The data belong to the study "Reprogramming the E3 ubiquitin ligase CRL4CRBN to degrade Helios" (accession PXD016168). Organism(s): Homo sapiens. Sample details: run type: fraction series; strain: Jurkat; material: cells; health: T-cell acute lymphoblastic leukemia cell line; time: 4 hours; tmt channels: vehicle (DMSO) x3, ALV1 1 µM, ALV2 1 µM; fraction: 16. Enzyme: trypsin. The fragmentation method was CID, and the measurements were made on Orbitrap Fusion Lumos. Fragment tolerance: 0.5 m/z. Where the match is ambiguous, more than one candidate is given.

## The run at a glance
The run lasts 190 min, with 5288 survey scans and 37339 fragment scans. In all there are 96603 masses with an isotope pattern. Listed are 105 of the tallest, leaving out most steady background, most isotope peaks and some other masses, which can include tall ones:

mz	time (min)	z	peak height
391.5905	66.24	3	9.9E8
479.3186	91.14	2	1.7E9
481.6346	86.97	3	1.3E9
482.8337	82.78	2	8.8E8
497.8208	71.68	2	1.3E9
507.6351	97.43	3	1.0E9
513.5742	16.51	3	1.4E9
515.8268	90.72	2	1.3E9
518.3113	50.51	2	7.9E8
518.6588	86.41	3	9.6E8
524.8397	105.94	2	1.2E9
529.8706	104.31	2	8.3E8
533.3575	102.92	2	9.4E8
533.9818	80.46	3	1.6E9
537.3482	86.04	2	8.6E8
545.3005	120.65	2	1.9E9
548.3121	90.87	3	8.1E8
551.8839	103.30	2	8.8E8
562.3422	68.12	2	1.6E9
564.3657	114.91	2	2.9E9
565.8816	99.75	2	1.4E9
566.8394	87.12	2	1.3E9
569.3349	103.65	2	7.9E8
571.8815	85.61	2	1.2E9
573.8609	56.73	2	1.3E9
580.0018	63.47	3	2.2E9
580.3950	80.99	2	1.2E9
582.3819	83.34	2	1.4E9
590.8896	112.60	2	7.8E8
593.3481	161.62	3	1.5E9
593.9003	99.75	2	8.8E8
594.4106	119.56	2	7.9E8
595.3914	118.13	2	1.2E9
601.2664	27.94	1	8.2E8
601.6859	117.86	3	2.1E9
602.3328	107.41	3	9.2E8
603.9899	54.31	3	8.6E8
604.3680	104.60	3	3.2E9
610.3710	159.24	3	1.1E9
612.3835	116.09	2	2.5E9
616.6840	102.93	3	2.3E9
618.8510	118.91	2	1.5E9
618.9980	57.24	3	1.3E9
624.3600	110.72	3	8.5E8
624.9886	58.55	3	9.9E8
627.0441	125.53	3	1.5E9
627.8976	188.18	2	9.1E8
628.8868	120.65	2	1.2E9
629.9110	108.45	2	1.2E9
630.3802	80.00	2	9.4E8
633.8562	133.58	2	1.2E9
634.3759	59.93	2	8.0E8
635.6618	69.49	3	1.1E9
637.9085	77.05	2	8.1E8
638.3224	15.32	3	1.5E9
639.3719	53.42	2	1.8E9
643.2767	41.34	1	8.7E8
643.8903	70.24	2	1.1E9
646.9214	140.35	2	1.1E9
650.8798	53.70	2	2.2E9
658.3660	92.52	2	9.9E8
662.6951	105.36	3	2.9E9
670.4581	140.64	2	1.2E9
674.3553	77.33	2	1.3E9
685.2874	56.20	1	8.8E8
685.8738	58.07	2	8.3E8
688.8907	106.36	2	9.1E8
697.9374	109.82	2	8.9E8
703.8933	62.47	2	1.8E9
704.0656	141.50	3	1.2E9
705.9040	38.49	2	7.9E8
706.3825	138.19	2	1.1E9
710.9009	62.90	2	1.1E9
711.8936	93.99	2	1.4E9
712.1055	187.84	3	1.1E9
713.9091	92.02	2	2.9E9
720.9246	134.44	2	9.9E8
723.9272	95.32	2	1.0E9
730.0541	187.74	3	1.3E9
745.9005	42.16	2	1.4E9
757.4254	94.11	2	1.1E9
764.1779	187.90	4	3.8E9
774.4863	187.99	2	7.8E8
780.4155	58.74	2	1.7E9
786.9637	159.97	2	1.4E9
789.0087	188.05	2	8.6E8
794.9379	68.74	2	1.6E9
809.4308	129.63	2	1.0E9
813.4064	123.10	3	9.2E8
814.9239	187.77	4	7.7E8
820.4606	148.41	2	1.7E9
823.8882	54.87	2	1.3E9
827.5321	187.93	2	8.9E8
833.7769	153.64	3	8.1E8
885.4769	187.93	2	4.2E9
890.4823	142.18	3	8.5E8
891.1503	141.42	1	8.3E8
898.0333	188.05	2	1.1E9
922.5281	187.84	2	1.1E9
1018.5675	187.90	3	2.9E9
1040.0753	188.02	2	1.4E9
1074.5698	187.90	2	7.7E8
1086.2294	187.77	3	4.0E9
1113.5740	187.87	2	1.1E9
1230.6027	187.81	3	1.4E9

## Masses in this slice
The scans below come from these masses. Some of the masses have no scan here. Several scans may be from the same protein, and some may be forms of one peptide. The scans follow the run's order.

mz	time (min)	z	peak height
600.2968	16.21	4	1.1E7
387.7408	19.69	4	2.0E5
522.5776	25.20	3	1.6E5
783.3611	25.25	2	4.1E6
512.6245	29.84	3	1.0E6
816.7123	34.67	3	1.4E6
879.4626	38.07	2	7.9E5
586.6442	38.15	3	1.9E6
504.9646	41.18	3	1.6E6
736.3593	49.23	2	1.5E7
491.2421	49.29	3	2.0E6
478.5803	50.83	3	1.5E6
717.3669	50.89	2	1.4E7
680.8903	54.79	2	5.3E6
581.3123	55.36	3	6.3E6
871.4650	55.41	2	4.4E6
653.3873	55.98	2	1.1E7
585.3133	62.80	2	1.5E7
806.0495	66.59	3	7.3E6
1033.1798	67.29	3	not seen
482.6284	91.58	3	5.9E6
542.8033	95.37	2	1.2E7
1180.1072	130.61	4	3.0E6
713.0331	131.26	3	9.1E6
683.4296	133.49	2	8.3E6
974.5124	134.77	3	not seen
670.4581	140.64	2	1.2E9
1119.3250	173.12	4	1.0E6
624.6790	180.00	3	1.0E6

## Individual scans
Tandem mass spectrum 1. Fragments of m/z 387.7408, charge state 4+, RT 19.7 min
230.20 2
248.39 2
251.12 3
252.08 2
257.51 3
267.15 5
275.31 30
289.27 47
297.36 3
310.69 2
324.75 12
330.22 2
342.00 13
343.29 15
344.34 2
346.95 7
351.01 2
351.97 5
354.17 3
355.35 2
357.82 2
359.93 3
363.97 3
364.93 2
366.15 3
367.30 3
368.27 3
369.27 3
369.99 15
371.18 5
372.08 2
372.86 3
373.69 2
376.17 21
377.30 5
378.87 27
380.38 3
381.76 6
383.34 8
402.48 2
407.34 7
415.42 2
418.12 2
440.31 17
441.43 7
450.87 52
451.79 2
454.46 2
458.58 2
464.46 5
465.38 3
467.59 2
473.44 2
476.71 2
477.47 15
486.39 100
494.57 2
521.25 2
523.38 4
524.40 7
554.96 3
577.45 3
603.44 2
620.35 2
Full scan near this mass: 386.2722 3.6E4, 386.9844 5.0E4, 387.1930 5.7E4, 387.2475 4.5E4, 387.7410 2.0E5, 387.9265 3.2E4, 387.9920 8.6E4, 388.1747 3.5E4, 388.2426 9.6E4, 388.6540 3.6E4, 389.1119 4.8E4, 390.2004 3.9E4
First choice: (+229.16)-LPHASSK(+229.16)PPR
Match confidence: secure
Annotation:
* 450.87 = y6^2+
* 486.39 = y7^2+
* 343.29 = b1
* 440.31 = b2
* 577.45 = b3
* 289.27 = b3^2+
* 477.47 = y7-H2O^2+
* 324.75 = b4^2+ or y7^3+
* 441.43 = b2 13C

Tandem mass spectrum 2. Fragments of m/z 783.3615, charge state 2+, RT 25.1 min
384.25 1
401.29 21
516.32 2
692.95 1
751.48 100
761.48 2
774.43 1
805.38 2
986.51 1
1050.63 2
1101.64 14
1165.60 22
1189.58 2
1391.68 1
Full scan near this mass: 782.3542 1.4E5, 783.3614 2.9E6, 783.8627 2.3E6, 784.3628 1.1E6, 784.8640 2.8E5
First choice: (+229.16)-M(+15.99)AALEC(+57.02)EDPER
Match confidence: secure
Annotation:
* 401.29 = y3
* 516.32 = y4
* 805.38 = y6
* 1189.58 = y10
* 761.48 = b5
* 1050.63 = b7
* 1165.60 = b8
* 1391.68 = b10
* 384.25 = y3-NH3
* 1101.64 = y9-NH3

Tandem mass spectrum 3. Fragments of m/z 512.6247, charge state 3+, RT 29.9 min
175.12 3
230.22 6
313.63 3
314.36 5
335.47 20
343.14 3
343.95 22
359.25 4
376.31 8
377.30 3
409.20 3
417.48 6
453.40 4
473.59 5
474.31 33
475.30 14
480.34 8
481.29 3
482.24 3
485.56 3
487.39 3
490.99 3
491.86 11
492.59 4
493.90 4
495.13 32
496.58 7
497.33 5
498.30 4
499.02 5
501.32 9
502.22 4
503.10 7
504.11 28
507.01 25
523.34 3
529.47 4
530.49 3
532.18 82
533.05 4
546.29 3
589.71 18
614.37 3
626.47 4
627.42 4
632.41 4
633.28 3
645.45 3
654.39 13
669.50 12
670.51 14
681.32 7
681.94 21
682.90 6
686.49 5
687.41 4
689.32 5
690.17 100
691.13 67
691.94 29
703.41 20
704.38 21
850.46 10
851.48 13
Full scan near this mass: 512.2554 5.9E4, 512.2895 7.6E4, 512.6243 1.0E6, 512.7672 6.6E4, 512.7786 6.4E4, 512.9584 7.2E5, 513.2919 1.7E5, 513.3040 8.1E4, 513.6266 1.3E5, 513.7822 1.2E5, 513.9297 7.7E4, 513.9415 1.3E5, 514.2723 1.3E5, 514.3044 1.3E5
First choice: (+229.16)-EDASAFPGK(+229.16)R
Match confidence: secure
Annotation:
* 175.12 = y1
* 686.49 = y4
* 532.18 = y8^2+
* 589.71 = y9^2+
* 359.25 = b1
* 632.41 = b4
* 703.41 = b5
* 850.46 = b6
* 669.50 = y4-NH3
* 614.37 = b4-H2O
* 474.31 = b2 or b7^2+
* 507.01 = p-H2O^3+

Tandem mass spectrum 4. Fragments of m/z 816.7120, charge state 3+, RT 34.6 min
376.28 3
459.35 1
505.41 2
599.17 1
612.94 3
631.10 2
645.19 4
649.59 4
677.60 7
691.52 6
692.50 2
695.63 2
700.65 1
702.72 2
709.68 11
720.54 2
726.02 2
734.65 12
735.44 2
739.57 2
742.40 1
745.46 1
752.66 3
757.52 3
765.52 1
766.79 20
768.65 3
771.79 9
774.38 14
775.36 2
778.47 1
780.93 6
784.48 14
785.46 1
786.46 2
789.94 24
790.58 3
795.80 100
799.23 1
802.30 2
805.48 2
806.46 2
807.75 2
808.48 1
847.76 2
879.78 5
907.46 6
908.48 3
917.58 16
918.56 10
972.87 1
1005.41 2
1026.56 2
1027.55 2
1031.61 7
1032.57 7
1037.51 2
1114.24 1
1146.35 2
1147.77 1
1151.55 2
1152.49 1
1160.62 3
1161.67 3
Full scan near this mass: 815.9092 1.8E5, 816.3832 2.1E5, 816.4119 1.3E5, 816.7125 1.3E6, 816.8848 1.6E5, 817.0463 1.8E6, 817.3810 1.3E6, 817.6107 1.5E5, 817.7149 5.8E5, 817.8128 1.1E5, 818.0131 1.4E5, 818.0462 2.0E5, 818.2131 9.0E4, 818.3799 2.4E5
First choice: (+229.16)-ENGM(+15.99)ETPM(+15.99)HENPEWEK(+229.16)
Match confidence: secure
Annotation:
* 376.28 = y1
* 505.41 = y2
* 691.52 = y3
* 917.58 = y5
* 1031.61 = y6
* 1160.62 = y7
* 649.59 = y8^2+
* 771.79 = y10^2+
* 907.46 = b6
* 1151.55 = b8
* 709.68 = b10^2+
* 766.79 = b11^2+
* 692.50 = y3 13C
* 908.48 = b6 13C
* 918.56 = y5 13C
* 1152.49 = b8 13C
* 1161.67 = y7 13C

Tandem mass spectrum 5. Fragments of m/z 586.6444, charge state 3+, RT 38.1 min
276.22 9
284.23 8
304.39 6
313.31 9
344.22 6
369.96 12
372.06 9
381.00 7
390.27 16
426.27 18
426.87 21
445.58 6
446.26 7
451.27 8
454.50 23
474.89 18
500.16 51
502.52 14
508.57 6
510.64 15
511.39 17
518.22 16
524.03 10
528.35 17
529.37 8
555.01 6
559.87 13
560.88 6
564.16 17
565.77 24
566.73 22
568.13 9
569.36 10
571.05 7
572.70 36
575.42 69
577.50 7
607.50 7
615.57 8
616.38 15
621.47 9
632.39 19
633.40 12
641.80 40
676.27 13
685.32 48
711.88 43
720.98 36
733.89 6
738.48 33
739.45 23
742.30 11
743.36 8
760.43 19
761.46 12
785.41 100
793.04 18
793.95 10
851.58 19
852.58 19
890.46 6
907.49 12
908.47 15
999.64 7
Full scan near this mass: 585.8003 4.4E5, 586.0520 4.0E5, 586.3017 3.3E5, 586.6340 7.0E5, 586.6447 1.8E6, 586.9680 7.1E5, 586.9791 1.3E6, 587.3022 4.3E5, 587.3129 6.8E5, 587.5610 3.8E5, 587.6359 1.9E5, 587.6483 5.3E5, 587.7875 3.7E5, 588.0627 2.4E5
First choice: (+229.16)-NPSPLLM(+15.99)QNQNTR
Match confidence: secure
Annotation:
* 276.22 = y2
* 390.27 = y3
* 518.22 = y4
* 632.39 = y5
* 760.43 = y6
* 381.00 = y6^2+
* 907.49 = y7
* 454.50 = y7^2+
* 344.22 = b1
* 528.35 = b3
* 738.48 = b5
* 851.58 = b6
* 426.27 = b6^2+
* 500.16 = b7^2+
* 564.16 = b8^2+
* 685.32 = b10^2+
* 890.46 = y7-NH3
* 555.01 = b8-H2O^2+
* 529.37 = b3 13C
* 761.46 = y6 13C

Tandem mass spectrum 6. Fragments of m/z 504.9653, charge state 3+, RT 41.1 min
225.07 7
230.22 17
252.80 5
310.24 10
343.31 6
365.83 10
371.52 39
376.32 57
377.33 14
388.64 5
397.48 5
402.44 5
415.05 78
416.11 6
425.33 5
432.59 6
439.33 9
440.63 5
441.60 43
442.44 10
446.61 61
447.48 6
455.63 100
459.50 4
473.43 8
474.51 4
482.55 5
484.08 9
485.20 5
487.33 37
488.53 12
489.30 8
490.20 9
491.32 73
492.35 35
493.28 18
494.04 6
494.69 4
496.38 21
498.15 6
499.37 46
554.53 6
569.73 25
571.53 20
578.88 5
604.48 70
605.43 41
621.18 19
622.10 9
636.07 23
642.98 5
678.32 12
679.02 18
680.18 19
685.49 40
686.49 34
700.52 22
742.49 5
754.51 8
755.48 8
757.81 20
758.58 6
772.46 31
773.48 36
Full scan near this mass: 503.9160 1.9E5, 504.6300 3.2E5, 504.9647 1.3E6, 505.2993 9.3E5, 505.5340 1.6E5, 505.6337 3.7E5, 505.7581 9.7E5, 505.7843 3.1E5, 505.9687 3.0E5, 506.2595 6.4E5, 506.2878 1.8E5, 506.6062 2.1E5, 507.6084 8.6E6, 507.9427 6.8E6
First choice: (+229.16)-IVNESHLDK(+229.16)
Match confidence: secure
Annotation:
* 376.32 = y1
* 491.32 = y2
* 604.48 = y3
* 371.52 = y4^2+
* 415.05 = y5^2+
* 343.31 = b1
* 685.49 = b4
* 772.46 = b5
* 455.63 = b6^2+
* 754.51 = b5-H2O
* 499.37 = p-H2O^3+
* 377.33 = y1 13C

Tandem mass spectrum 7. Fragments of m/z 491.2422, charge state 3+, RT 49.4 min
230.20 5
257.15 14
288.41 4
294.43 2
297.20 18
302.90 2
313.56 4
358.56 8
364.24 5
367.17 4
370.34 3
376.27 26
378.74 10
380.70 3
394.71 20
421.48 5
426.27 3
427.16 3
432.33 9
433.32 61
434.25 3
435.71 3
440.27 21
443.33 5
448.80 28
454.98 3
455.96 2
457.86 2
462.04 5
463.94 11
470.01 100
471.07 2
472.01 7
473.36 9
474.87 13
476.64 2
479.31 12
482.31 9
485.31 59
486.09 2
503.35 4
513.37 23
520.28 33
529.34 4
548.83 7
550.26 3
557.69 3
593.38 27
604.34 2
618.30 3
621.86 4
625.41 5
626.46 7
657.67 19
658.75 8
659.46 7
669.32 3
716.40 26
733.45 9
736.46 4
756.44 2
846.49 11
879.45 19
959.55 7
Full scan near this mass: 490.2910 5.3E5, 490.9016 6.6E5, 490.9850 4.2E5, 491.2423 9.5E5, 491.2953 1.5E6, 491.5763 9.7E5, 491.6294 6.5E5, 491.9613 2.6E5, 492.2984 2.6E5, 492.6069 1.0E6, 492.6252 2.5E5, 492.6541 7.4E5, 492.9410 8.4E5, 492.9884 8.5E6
First choice: (+229.16)-YYC(+57.02)YC(+57.02)GK(+229.16)
Match confidence: probable
Annotation:
* 376.27 = y1
* 433.32 = y2
* 593.38 = y3
* 297.20 = y3^2+
* 756.44 = y4
* 378.74 = y4^2+
* 716.40 = b3
* 879.45 = b4
* 440.27 = b4^2+
* 520.28 = b5^2+
* 548.83 = b6^2+
* 485.31 = p-H2O^3+
* 434.25 = y2 13C

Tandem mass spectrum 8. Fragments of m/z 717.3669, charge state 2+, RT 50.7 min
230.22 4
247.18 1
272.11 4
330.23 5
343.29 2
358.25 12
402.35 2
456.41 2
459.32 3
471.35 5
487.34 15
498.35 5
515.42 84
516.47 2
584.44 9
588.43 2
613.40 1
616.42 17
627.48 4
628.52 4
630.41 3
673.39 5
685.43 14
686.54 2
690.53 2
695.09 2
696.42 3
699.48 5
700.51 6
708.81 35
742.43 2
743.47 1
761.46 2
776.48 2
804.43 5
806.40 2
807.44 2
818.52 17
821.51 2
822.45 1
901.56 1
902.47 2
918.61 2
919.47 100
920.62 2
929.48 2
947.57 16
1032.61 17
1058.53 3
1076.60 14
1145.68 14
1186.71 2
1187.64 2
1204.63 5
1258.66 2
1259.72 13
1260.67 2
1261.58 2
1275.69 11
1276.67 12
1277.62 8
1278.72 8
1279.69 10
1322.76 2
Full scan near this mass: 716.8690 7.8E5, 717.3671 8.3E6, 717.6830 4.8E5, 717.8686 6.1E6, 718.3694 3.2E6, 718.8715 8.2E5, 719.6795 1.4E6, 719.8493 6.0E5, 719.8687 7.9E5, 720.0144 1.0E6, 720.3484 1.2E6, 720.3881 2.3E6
First choice: (+229.16)-QEEGMDLINR
Match confidence: secure
Annotation:
* 402.35 = y3
* 515.42 = y4
* 630.41 = y5
* 818.52 = y7
* 947.57 = y8
* 1076.60 = y9
* 358.25 = b1
* 487.34 = b2
* 616.42 = b3
* 673.39 = b4
* 804.43 = b5
* 919.47 = b6
* 1032.61 = b7
* 1145.68 = b8
* 1259.72 = b9
* 498.35 = y4-NH3
* 929.48 = y8-H2O
* 1058.53 = y9-H2O
* 330.23 = a1
* 459.32 = a2
* 588.43 = a3
* 708.81 = p-H2O^2+
* 516.47 = y4 13C
* 920.62 = b6 13C
* 1260.67 = b9 13C

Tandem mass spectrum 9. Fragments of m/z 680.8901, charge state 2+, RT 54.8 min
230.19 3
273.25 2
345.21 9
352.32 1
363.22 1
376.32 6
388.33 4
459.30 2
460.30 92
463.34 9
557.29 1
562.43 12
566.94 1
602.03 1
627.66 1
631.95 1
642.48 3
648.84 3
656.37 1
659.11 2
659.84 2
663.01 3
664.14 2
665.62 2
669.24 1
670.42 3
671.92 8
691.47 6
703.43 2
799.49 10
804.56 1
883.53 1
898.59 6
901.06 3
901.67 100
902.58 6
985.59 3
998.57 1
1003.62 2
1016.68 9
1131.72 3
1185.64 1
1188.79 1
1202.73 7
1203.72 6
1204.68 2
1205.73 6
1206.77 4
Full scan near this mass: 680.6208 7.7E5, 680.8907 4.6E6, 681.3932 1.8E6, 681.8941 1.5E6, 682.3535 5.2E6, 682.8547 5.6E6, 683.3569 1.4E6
First choice: (+229.16)-DDPIEVSK(+229.16)
Match confidence: secure
Annotation:
* 376.32 = y1
* 463.34 = y2
* 562.43 = y3
* 691.47 = y4
* 901.67 = y6
* 1016.68 = y7
* 345.21 = b1
* 460.30 = b2
* 670.42 = b4
* 799.49 = b5
* 898.59 = b6
* 985.59 = b7
* 642.48 = a4
* 671.92 = p-H2O^2+
* 902.58 = y6 13C

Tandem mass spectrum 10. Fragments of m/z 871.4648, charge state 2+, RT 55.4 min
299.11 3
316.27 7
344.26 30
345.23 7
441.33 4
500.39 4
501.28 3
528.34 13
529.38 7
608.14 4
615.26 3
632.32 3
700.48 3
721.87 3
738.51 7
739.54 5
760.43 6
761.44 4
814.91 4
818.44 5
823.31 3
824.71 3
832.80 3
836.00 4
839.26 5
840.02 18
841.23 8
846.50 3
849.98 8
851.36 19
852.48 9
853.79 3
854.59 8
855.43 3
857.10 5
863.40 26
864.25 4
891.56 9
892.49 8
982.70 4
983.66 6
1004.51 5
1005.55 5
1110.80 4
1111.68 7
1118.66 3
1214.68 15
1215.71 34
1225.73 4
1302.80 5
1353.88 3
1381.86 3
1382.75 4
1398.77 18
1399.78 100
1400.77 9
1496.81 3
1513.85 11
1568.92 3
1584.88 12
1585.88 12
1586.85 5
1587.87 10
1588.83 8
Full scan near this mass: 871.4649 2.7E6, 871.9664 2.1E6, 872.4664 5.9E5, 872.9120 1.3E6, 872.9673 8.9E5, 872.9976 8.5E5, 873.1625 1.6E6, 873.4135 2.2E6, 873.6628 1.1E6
Relative to scan 5, this peptide measures about 16.00 Da lighter. Recurring here: that scan's b1, b3, b5, y5 and y6. Shifted by that mass: scan 5's y7 to 891.56.
First choice: (+229.16)-NPSPLLMQNQNTR
Match confidence: secure
Annotation:
* 632.32 = y5
* 760.43 = y6
* 891.56 = y7
* 1004.51 = y8
* 1214.68 = y10
* 1398.77 = y12
* 344.26 = b1
* 441.33 = b2
* 528.34 = b3
* 738.51 = b5
* 982.70 = b7
* 1110.80 = b8
* 615.26 = y5-NH3
* 316.27 = a1
* 863.40 = p-NH3^2+
* 739.54 = b5 13C

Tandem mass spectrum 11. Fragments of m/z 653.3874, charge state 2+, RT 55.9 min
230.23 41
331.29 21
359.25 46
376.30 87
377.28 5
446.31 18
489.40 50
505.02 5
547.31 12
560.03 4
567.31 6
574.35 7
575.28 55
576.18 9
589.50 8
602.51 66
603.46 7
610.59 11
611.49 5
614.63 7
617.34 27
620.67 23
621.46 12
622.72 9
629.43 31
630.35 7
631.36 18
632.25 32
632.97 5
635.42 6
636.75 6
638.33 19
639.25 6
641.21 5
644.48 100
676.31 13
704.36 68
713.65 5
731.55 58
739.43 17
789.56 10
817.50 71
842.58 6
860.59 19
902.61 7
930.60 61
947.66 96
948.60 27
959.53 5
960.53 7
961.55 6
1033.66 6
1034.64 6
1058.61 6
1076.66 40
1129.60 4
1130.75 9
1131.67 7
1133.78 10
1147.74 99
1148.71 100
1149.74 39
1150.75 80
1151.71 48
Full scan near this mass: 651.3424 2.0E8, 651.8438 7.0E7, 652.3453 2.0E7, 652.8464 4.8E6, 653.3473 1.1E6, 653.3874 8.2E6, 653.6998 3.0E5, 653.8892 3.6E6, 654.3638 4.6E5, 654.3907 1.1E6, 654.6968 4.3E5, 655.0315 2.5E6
First choice: (+229.16)-ESEELLK(+229.16)
Match confidence: probable
Close rivals: (+229.16)-ESEEILK(+229.16), outside chance
Mass alone cannot separate the I and L versions.
Annotation for the leading candidate:
* 376.30 = y1
* 489.40 = y2
* 602.51 = y3
* 731.55 = y4
* 860.59 = y5
* 947.66 = y6
* 359.25 = b1
* 446.31 = b2
* 575.28 = b3
* 704.36 = b4
* 817.50 = b5
* 930.60 = b6
* 713.65 = y4-H2O
* 842.58 = y5-H2O
* 331.29 = a1
* 547.31 = a3
* 902.61 = a6
* 644.48 = p-H2O^2+
* 377.28 = y1 13C
* 576.18 = b3 13C
* 603.46 = y3 13C
* 948.60 = y6 13C

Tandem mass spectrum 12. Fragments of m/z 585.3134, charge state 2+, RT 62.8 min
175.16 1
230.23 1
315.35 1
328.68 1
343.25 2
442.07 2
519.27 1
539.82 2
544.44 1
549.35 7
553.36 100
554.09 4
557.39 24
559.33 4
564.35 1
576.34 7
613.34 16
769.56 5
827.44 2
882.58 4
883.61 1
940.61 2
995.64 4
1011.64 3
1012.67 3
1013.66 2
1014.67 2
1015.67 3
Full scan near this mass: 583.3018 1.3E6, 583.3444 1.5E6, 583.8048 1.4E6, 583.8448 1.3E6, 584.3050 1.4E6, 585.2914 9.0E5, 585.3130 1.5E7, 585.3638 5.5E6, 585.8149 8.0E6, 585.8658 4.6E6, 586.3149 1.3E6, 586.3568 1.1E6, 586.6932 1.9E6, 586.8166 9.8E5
First choice: (+229.16)-IVDFGM(+15.99)SR
Match confidence: secure
Annotation:
* 175.16 = y1
* 613.34 = y5
* 343.25 = b1
* 557.39 = b3
* 995.64 = b7
* 315.35 = a1
* 576.34 = p-H2O^2+

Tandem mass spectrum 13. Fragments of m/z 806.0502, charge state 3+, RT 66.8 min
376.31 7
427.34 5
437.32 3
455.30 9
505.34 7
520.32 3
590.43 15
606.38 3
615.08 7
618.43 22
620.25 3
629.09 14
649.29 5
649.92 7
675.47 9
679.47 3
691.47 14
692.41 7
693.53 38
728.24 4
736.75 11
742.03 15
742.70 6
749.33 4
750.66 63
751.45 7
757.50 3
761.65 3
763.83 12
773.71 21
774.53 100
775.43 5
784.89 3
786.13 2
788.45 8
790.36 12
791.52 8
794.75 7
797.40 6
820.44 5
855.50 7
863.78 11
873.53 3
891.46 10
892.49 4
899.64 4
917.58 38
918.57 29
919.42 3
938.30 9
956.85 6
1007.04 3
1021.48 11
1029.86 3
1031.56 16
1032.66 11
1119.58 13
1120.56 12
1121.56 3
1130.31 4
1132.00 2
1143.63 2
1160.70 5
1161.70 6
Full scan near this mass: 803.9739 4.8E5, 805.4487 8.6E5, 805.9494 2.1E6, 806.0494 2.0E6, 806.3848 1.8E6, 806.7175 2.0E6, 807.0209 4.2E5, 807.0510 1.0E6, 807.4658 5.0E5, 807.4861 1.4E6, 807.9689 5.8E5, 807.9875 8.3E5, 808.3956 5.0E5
Compared with scan 4, the neutral mass is about 31.99 Da lighter. Shared peaks include that scan's y1, y2, y3, y5, y6 and y7. Moved by the same mass, divided by the ion's charge: scan 4's b8 to 1119.58, b10^2+ to 693.53, b11^2+ to 750.66.
First choice: (+229.16)-ENGMETPMHENPEWEK(+229.16)
Match confidence: secure
Annotation:
* 376.31 = y1
* 505.34 = y2
* 691.47 = y3
* 820.44 = y4
* 917.58 = y5
* 1031.56 = y6
* 1160.70 = y7
* 763.83 = y10^2+
* 891.46 = b6
* 1119.58 = b8
* 629.09 = b9^2+
* 693.53 = b10^2+
* 750.66 = b11^2+
* 863.78 = b13^2+
* 1143.63 = y7-NH3
* 455.30 = b2-H2O
* 873.53 = b6-H2O
* 692.41 = y3 13C
* 892.49 = b6 13C
* 1032.66 = y6 13C

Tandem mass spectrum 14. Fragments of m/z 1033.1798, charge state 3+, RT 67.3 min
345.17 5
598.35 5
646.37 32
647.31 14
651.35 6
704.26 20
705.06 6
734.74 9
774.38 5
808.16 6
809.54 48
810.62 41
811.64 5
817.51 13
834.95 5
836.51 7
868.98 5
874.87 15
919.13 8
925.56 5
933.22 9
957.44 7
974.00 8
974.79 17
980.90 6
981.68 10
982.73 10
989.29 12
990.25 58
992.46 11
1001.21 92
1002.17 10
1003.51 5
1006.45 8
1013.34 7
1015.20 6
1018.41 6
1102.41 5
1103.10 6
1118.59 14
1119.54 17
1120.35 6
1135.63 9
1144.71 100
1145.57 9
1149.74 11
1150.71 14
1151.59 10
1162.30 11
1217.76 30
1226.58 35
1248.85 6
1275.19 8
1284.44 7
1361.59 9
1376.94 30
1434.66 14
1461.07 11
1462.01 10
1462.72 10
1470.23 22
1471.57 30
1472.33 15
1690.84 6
First choice: unidentified

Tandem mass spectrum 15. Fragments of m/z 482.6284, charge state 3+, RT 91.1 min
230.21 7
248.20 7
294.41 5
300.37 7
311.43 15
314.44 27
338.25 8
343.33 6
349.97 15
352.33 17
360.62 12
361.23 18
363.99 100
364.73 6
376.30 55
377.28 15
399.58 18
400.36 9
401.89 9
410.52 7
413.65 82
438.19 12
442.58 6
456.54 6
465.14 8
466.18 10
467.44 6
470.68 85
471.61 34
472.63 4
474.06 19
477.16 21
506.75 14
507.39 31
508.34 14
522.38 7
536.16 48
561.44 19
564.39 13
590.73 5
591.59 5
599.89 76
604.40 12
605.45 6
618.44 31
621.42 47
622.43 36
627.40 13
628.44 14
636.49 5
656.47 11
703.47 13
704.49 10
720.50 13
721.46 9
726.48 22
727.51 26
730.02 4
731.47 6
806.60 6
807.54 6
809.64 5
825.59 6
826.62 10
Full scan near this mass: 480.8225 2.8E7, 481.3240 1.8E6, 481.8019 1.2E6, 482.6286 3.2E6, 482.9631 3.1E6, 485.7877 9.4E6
First choice: (+229.16)-HFLVVNMK(+229.16)
Match confidence: secure
Annotation:
* 376.30 = y1
* 507.39 = y2
* 621.42 = y3
* 311.43 = y3^2+
* 720.50 = y4
* 360.62 = y4^2+
* 410.52 = y5^2+
* 627.40 = b3
* 314.44 = b3^2+
* 726.48 = b4
* 363.99 = b4^2+
* 825.59 = b5
* 413.65 = b5^2+
* 470.68 = b6^2+
* 536.16 = b7^2+
* 604.40 = y3-NH3
* 377.28 = y1 13C
* 508.34 = y2 13C

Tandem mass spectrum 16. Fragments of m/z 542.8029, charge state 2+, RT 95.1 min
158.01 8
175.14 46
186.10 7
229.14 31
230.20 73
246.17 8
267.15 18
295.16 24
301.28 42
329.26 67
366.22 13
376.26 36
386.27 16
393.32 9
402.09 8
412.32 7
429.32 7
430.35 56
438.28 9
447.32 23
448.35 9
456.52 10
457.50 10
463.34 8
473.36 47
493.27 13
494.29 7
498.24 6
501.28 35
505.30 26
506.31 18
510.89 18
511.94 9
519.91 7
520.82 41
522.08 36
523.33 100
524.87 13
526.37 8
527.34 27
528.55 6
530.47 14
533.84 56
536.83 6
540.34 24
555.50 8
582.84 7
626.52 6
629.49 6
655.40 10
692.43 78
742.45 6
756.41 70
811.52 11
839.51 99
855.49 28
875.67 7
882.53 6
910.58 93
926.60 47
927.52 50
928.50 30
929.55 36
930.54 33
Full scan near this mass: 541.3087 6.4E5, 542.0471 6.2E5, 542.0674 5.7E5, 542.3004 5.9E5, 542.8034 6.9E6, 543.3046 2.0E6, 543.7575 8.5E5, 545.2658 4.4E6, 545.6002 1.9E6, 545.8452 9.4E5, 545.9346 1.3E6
First choice: (+229.16)-VTDFFAR
Match confidence: secure
Annotation:
* 175.14 = y1
* 246.17 = y2
* 393.32 = y3
* 540.34 = y4
* 655.40 = y5
* 756.41 = y6
* 329.26 = b1
* 430.35 = b2
* 692.43 = b4
* 839.51 = b5
* 910.58 = b6
* 412.32 = b2-H2O
* 527.34 = b3-H2O
* 301.28 = a1
* 811.52 = a5
* 882.53 = a6
* 533.84 = p-H2O^2+

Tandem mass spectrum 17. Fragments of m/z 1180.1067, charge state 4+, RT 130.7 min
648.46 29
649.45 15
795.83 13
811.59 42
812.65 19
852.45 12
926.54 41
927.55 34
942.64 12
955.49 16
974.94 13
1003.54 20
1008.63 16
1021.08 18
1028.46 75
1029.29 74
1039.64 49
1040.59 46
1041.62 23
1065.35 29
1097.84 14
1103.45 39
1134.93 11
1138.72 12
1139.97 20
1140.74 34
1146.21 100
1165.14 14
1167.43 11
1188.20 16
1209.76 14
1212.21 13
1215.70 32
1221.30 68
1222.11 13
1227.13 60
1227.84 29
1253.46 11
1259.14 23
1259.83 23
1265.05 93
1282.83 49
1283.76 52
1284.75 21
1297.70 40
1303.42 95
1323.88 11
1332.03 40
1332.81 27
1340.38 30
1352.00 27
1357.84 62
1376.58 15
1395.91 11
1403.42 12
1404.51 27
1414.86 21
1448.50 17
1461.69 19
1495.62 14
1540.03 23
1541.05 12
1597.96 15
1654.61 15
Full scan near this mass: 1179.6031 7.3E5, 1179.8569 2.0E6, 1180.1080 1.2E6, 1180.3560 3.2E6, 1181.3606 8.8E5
First choice: unassigned

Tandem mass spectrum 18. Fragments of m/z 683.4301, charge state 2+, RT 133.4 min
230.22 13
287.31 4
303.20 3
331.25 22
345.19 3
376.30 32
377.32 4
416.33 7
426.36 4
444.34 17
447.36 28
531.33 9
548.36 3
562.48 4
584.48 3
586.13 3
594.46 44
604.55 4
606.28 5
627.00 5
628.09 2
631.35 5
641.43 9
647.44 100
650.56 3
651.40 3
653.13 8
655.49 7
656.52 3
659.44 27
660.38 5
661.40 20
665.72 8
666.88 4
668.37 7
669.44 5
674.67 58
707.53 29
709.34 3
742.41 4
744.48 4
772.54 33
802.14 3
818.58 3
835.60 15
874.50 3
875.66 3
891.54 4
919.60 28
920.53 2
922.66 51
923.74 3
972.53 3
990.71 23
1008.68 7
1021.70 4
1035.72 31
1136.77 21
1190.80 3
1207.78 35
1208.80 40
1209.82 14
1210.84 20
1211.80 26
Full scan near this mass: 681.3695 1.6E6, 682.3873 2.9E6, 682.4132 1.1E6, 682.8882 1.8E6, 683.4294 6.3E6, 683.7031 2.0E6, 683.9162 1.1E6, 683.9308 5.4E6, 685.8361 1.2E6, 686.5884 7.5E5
First choice: (+229.16)-TISQLFAK(+229.16)
Match confidence: secure
Annotation:
* 376.30 = y1
* 447.36 = y2
* 594.46 = y3
* 707.53 = y4
* 835.60 = y5
* 922.66 = y6
* 1035.72 = y7
* 331.25 = b1
* 444.34 = b2
* 531.33 = b3
* 659.44 = b4
* 772.54 = b5
* 919.60 = b6
* 990.71 = b7
* 818.58 = y5-NH3
* 426.36 = b2-H2O
* 641.43 = b4-H2O
* 972.53 = b7-H2O
* 303.20 = a1
* 416.33 = a2
* 674.67 = p-H2O^2+
* 377.32 = y1 13C
* 660.38 = b4 13C
* 920.53 = b6 13C
* 923.74 = y6 13C

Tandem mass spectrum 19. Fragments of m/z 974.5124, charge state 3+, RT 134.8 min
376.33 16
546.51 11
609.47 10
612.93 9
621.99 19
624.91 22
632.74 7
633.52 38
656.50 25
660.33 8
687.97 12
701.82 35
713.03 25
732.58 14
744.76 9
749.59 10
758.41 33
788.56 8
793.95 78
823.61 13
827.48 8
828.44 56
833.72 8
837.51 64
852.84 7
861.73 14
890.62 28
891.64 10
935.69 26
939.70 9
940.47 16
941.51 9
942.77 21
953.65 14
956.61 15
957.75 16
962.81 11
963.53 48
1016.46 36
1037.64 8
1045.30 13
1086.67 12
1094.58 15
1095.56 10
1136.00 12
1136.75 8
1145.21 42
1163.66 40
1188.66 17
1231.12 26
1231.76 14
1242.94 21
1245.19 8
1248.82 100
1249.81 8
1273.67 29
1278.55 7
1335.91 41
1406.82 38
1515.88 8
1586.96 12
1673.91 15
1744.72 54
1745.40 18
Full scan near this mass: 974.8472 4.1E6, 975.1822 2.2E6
First choice: (+229.16)-LHEPYASSQC(+57.02)IASPNFGTVSGLK(+229.16)
Match confidence: secure
Annotation:
* 376.33 = y1
* 546.51 = y3
* 633.52 = y4
* 732.58 = y5
* 833.72 = y6
* 890.62 = y7
* 1037.64 = y8
* 1248.82 = y10
* 624.91 = y10^2+
* 1335.91 = y11
* 1406.82 = y12
* 609.47 = b3
* 940.47 = b6
* 621.99 = b9^2+
* 701.82 = b10^2+
* 1515.88 = b11
* 758.41 = b11^2+
* 1586.96 = b12
* 793.95 = b12^2+
* 1673.91 = b13
* 837.51 = b13^2+
* 1016.46 = b16^2+
* 1045.30 = b17^2+
* 1145.21 = b19^2+
* 1188.66 = b20^2+
* 1273.67 = b22^2+
* 1231.76 = y10-NH3
* 749.59 = b11-H2O^2+
* 828.44 = b13-H2O^2+
* 1086.67 = a8 or b18-H2O^2+
* 891.64 = y7 13C
* 941.51 = b6 13C
* 1249.81 = y10 13C

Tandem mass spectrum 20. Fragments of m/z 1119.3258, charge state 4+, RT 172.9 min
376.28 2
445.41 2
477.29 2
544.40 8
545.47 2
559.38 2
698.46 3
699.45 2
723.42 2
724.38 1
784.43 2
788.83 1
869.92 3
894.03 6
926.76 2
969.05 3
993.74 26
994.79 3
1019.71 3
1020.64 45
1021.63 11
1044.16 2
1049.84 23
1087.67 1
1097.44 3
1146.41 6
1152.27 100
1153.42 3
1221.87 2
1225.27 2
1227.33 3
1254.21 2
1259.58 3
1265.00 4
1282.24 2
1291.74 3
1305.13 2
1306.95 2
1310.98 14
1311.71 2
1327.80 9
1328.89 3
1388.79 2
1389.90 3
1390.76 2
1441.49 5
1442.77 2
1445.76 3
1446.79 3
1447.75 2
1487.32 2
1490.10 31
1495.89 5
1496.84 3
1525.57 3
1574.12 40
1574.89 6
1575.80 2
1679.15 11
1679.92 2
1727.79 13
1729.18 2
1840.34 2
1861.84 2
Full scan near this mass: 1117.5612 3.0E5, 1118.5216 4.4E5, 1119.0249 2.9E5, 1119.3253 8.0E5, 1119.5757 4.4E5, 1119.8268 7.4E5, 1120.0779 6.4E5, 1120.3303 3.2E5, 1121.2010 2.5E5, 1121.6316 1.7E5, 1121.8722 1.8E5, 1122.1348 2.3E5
First choice: (+229.16)-SQVPGPPQPPLPAPPQQPAANHIFSQDNLGSQFSHMSLAR with an M+1 precursor
Match confidence: uncertain
Close rivals: (+229.16)-SQVPGPPQPPLPAPPQQPAAN(+0.98)HIFSQDNLGSQFSHMSLAR, outside chance; (+229.16)-SQVPGPPQPPLPAPPQQPAANHIFSQ(+0.98)DNLGSQFSHMSLAR, outside chance
Either deamidation, or the instrument picked a heavier isotope.
Annotation for the leading candidate:
* 1019.71 = y18^2+
* 1441.49 = y26^2+
* 1490.10 = y27^2+
* 993.74 = y27^3+
* 1525.57 = y28^2+
* 1574.12 = y29^2+
* 1049.84 = y29^3+
* 1679.15 = y31^2+
* 1727.79 = y32^2+
* 1152.27 = y32^3+
* 1227.33 = y34^3+
* 1259.58 = y35^3+
* 1310.98 = y37^3+
* 544.40 = b3
* 698.46 = b5
* 1020.64 = b8
* 1327.80 = b11
* 1495.89 = b13
* 545.47 = b3 13C
* 699.45 = b5 13C
* 1021.63 = b8 13C
* 1496.84 = b13 13C

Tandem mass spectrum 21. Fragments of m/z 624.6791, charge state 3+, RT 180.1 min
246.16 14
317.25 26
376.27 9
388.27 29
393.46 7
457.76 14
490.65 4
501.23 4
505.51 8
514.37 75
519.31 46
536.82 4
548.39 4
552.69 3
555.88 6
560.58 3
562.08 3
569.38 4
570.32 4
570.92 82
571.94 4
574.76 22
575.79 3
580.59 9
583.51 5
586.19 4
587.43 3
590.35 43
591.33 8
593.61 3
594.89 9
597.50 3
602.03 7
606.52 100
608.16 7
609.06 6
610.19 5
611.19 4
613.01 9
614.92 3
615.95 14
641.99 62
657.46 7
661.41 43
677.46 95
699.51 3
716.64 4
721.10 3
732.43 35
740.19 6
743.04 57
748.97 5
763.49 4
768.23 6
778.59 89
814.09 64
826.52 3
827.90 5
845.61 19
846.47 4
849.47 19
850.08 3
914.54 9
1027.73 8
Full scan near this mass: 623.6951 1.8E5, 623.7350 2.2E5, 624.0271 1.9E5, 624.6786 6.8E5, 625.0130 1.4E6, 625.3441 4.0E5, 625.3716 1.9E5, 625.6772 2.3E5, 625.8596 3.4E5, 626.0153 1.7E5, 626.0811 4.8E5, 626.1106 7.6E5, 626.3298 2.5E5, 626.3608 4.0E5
First choice: (+229.16)-TPTQEQLLAAAMAAAR
Match confidence: secure
Annotation:
* 246.16 = y2
* 317.25 = y3
* 388.27 = y4
* 519.31 = y5
* 590.35 = y6
* 661.41 = y7
* 732.43 = y8
* 845.61 = y9
* 657.46 = b4
* 914.54 = b6
* 457.76 = b6^2+
* 1027.73 = b7
* 514.37 = b7^2+
* 570.92 = b8^2+
* 606.52 = b9^2+
* 641.99 = b10^2+
* 677.46 = b11^2+
* 743.04 = b12^2+
* 778.59 = b13^2+
* 814.09 = b14^2+
* 849.47 = b15^2+
* 591.33 = y6 13C
* 846.47 = y9 13C

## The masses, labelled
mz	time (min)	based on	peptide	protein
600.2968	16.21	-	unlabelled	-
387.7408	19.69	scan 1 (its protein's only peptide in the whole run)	(+229.16)-LPHASSK(+229.16)PPR	NDC1 (rests on one peptide)
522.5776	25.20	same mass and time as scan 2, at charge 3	(+229.16)-M(+15.99)AALEC(+57.02)EDPER	LENG8
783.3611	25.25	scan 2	(+229.16)-M(+15.99)AALEC(+57.02)EDPER	LENG8
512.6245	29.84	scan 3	(+229.16)-EDASAFPGK(+229.16)R	FHIP2A
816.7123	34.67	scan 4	(+229.16)-ENGM(+15.99)ETPM(+15.99)HENPEWEK(+229.16)	LENG8
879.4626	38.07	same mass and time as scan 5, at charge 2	(+229.16)-NPSPLLM(+15.99)QNQNTR	CCP110
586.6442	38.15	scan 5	(+229.16)-NPSPLLM(+15.99)QNQNTR	CCP110
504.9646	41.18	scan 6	(+229.16)-IVNESHLDK(+229.16)	CCP110
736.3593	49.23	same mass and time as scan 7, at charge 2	(+229.16)-YYC(+57.02)YC(+57.02)GK(+229.16)	NFXL1
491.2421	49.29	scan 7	(+229.16)-YYC(+57.02)YC(+57.02)GK(+229.16)	NFXL1
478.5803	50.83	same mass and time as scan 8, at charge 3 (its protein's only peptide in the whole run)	(+229.16)-QEEGMDLINR	PABIR1 (rests on one peptide)
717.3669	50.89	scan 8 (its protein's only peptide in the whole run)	(+229.16)-QEEGMDLINR	PABIR1 (rests on one peptide)
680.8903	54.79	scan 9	(+229.16)-DDPIEVSK(+229.16)	NUP133
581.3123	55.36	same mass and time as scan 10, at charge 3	(+229.16)-NPSPLLMQNQNTR	CCP110
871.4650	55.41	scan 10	(+229.16)-NPSPLLMQNQNTR	CCP110
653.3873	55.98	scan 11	(+229.16)-ESEELLK(+229.16)	CCP110 (or a close relative)
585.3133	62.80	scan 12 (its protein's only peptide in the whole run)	(+229.16)-IVDFGM(+15.99)SR	STK17B (rests on one peptide)
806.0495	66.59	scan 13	(+229.16)-ENGMETPMHENPEWEK(+229.16)	LENG8
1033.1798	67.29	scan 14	unlabelled	-
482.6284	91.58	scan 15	(+229.16)-HFLVVNMK(+229.16)	PEBP1
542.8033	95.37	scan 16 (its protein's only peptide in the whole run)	(+229.16)-VTDFFAR	CDT1 (rests on one peptide)
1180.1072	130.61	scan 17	unlabelled	-
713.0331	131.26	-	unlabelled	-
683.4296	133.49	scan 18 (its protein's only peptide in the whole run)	(+229.16)-TISQLFAK(+229.16)	AMOT (rests on one peptide)
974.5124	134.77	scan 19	(+229.16)-LHEPYASSQC(+57.02)IASPNFGTVSGLK(+229.16)	CCP110
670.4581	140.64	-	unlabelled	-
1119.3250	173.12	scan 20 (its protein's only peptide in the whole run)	(+229.16)-SQVPGPPQPPLPAPPQQPAANHIFSQDNLGSQFSHMSLAR with an M+1 precursor (only a guess)	R3HDM1, if the peptide is right (rests on one peptide)
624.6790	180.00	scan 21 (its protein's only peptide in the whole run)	(+229.16)-TPTQEQLLAAAMAAAR	AEBP1 (rests on one peptide)

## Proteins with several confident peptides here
- Scans 2, 4 and 13: 2 peptides of Leukocyte receptor cluster member 8 (LENG8, Q96PV6). These scans cover residues 26-41 and 495-505 of its 800 residues.
- Scans 5, 6, 10, 11 and 19: 4 peptides of Centriolar coiled-coil protein of 110 kDa (CCP110, O43303). These scans cover residues 255-263, 504-526, 549-561 and 640-646 of its 1012 residues. 1 of the peptides could also come from a close relative.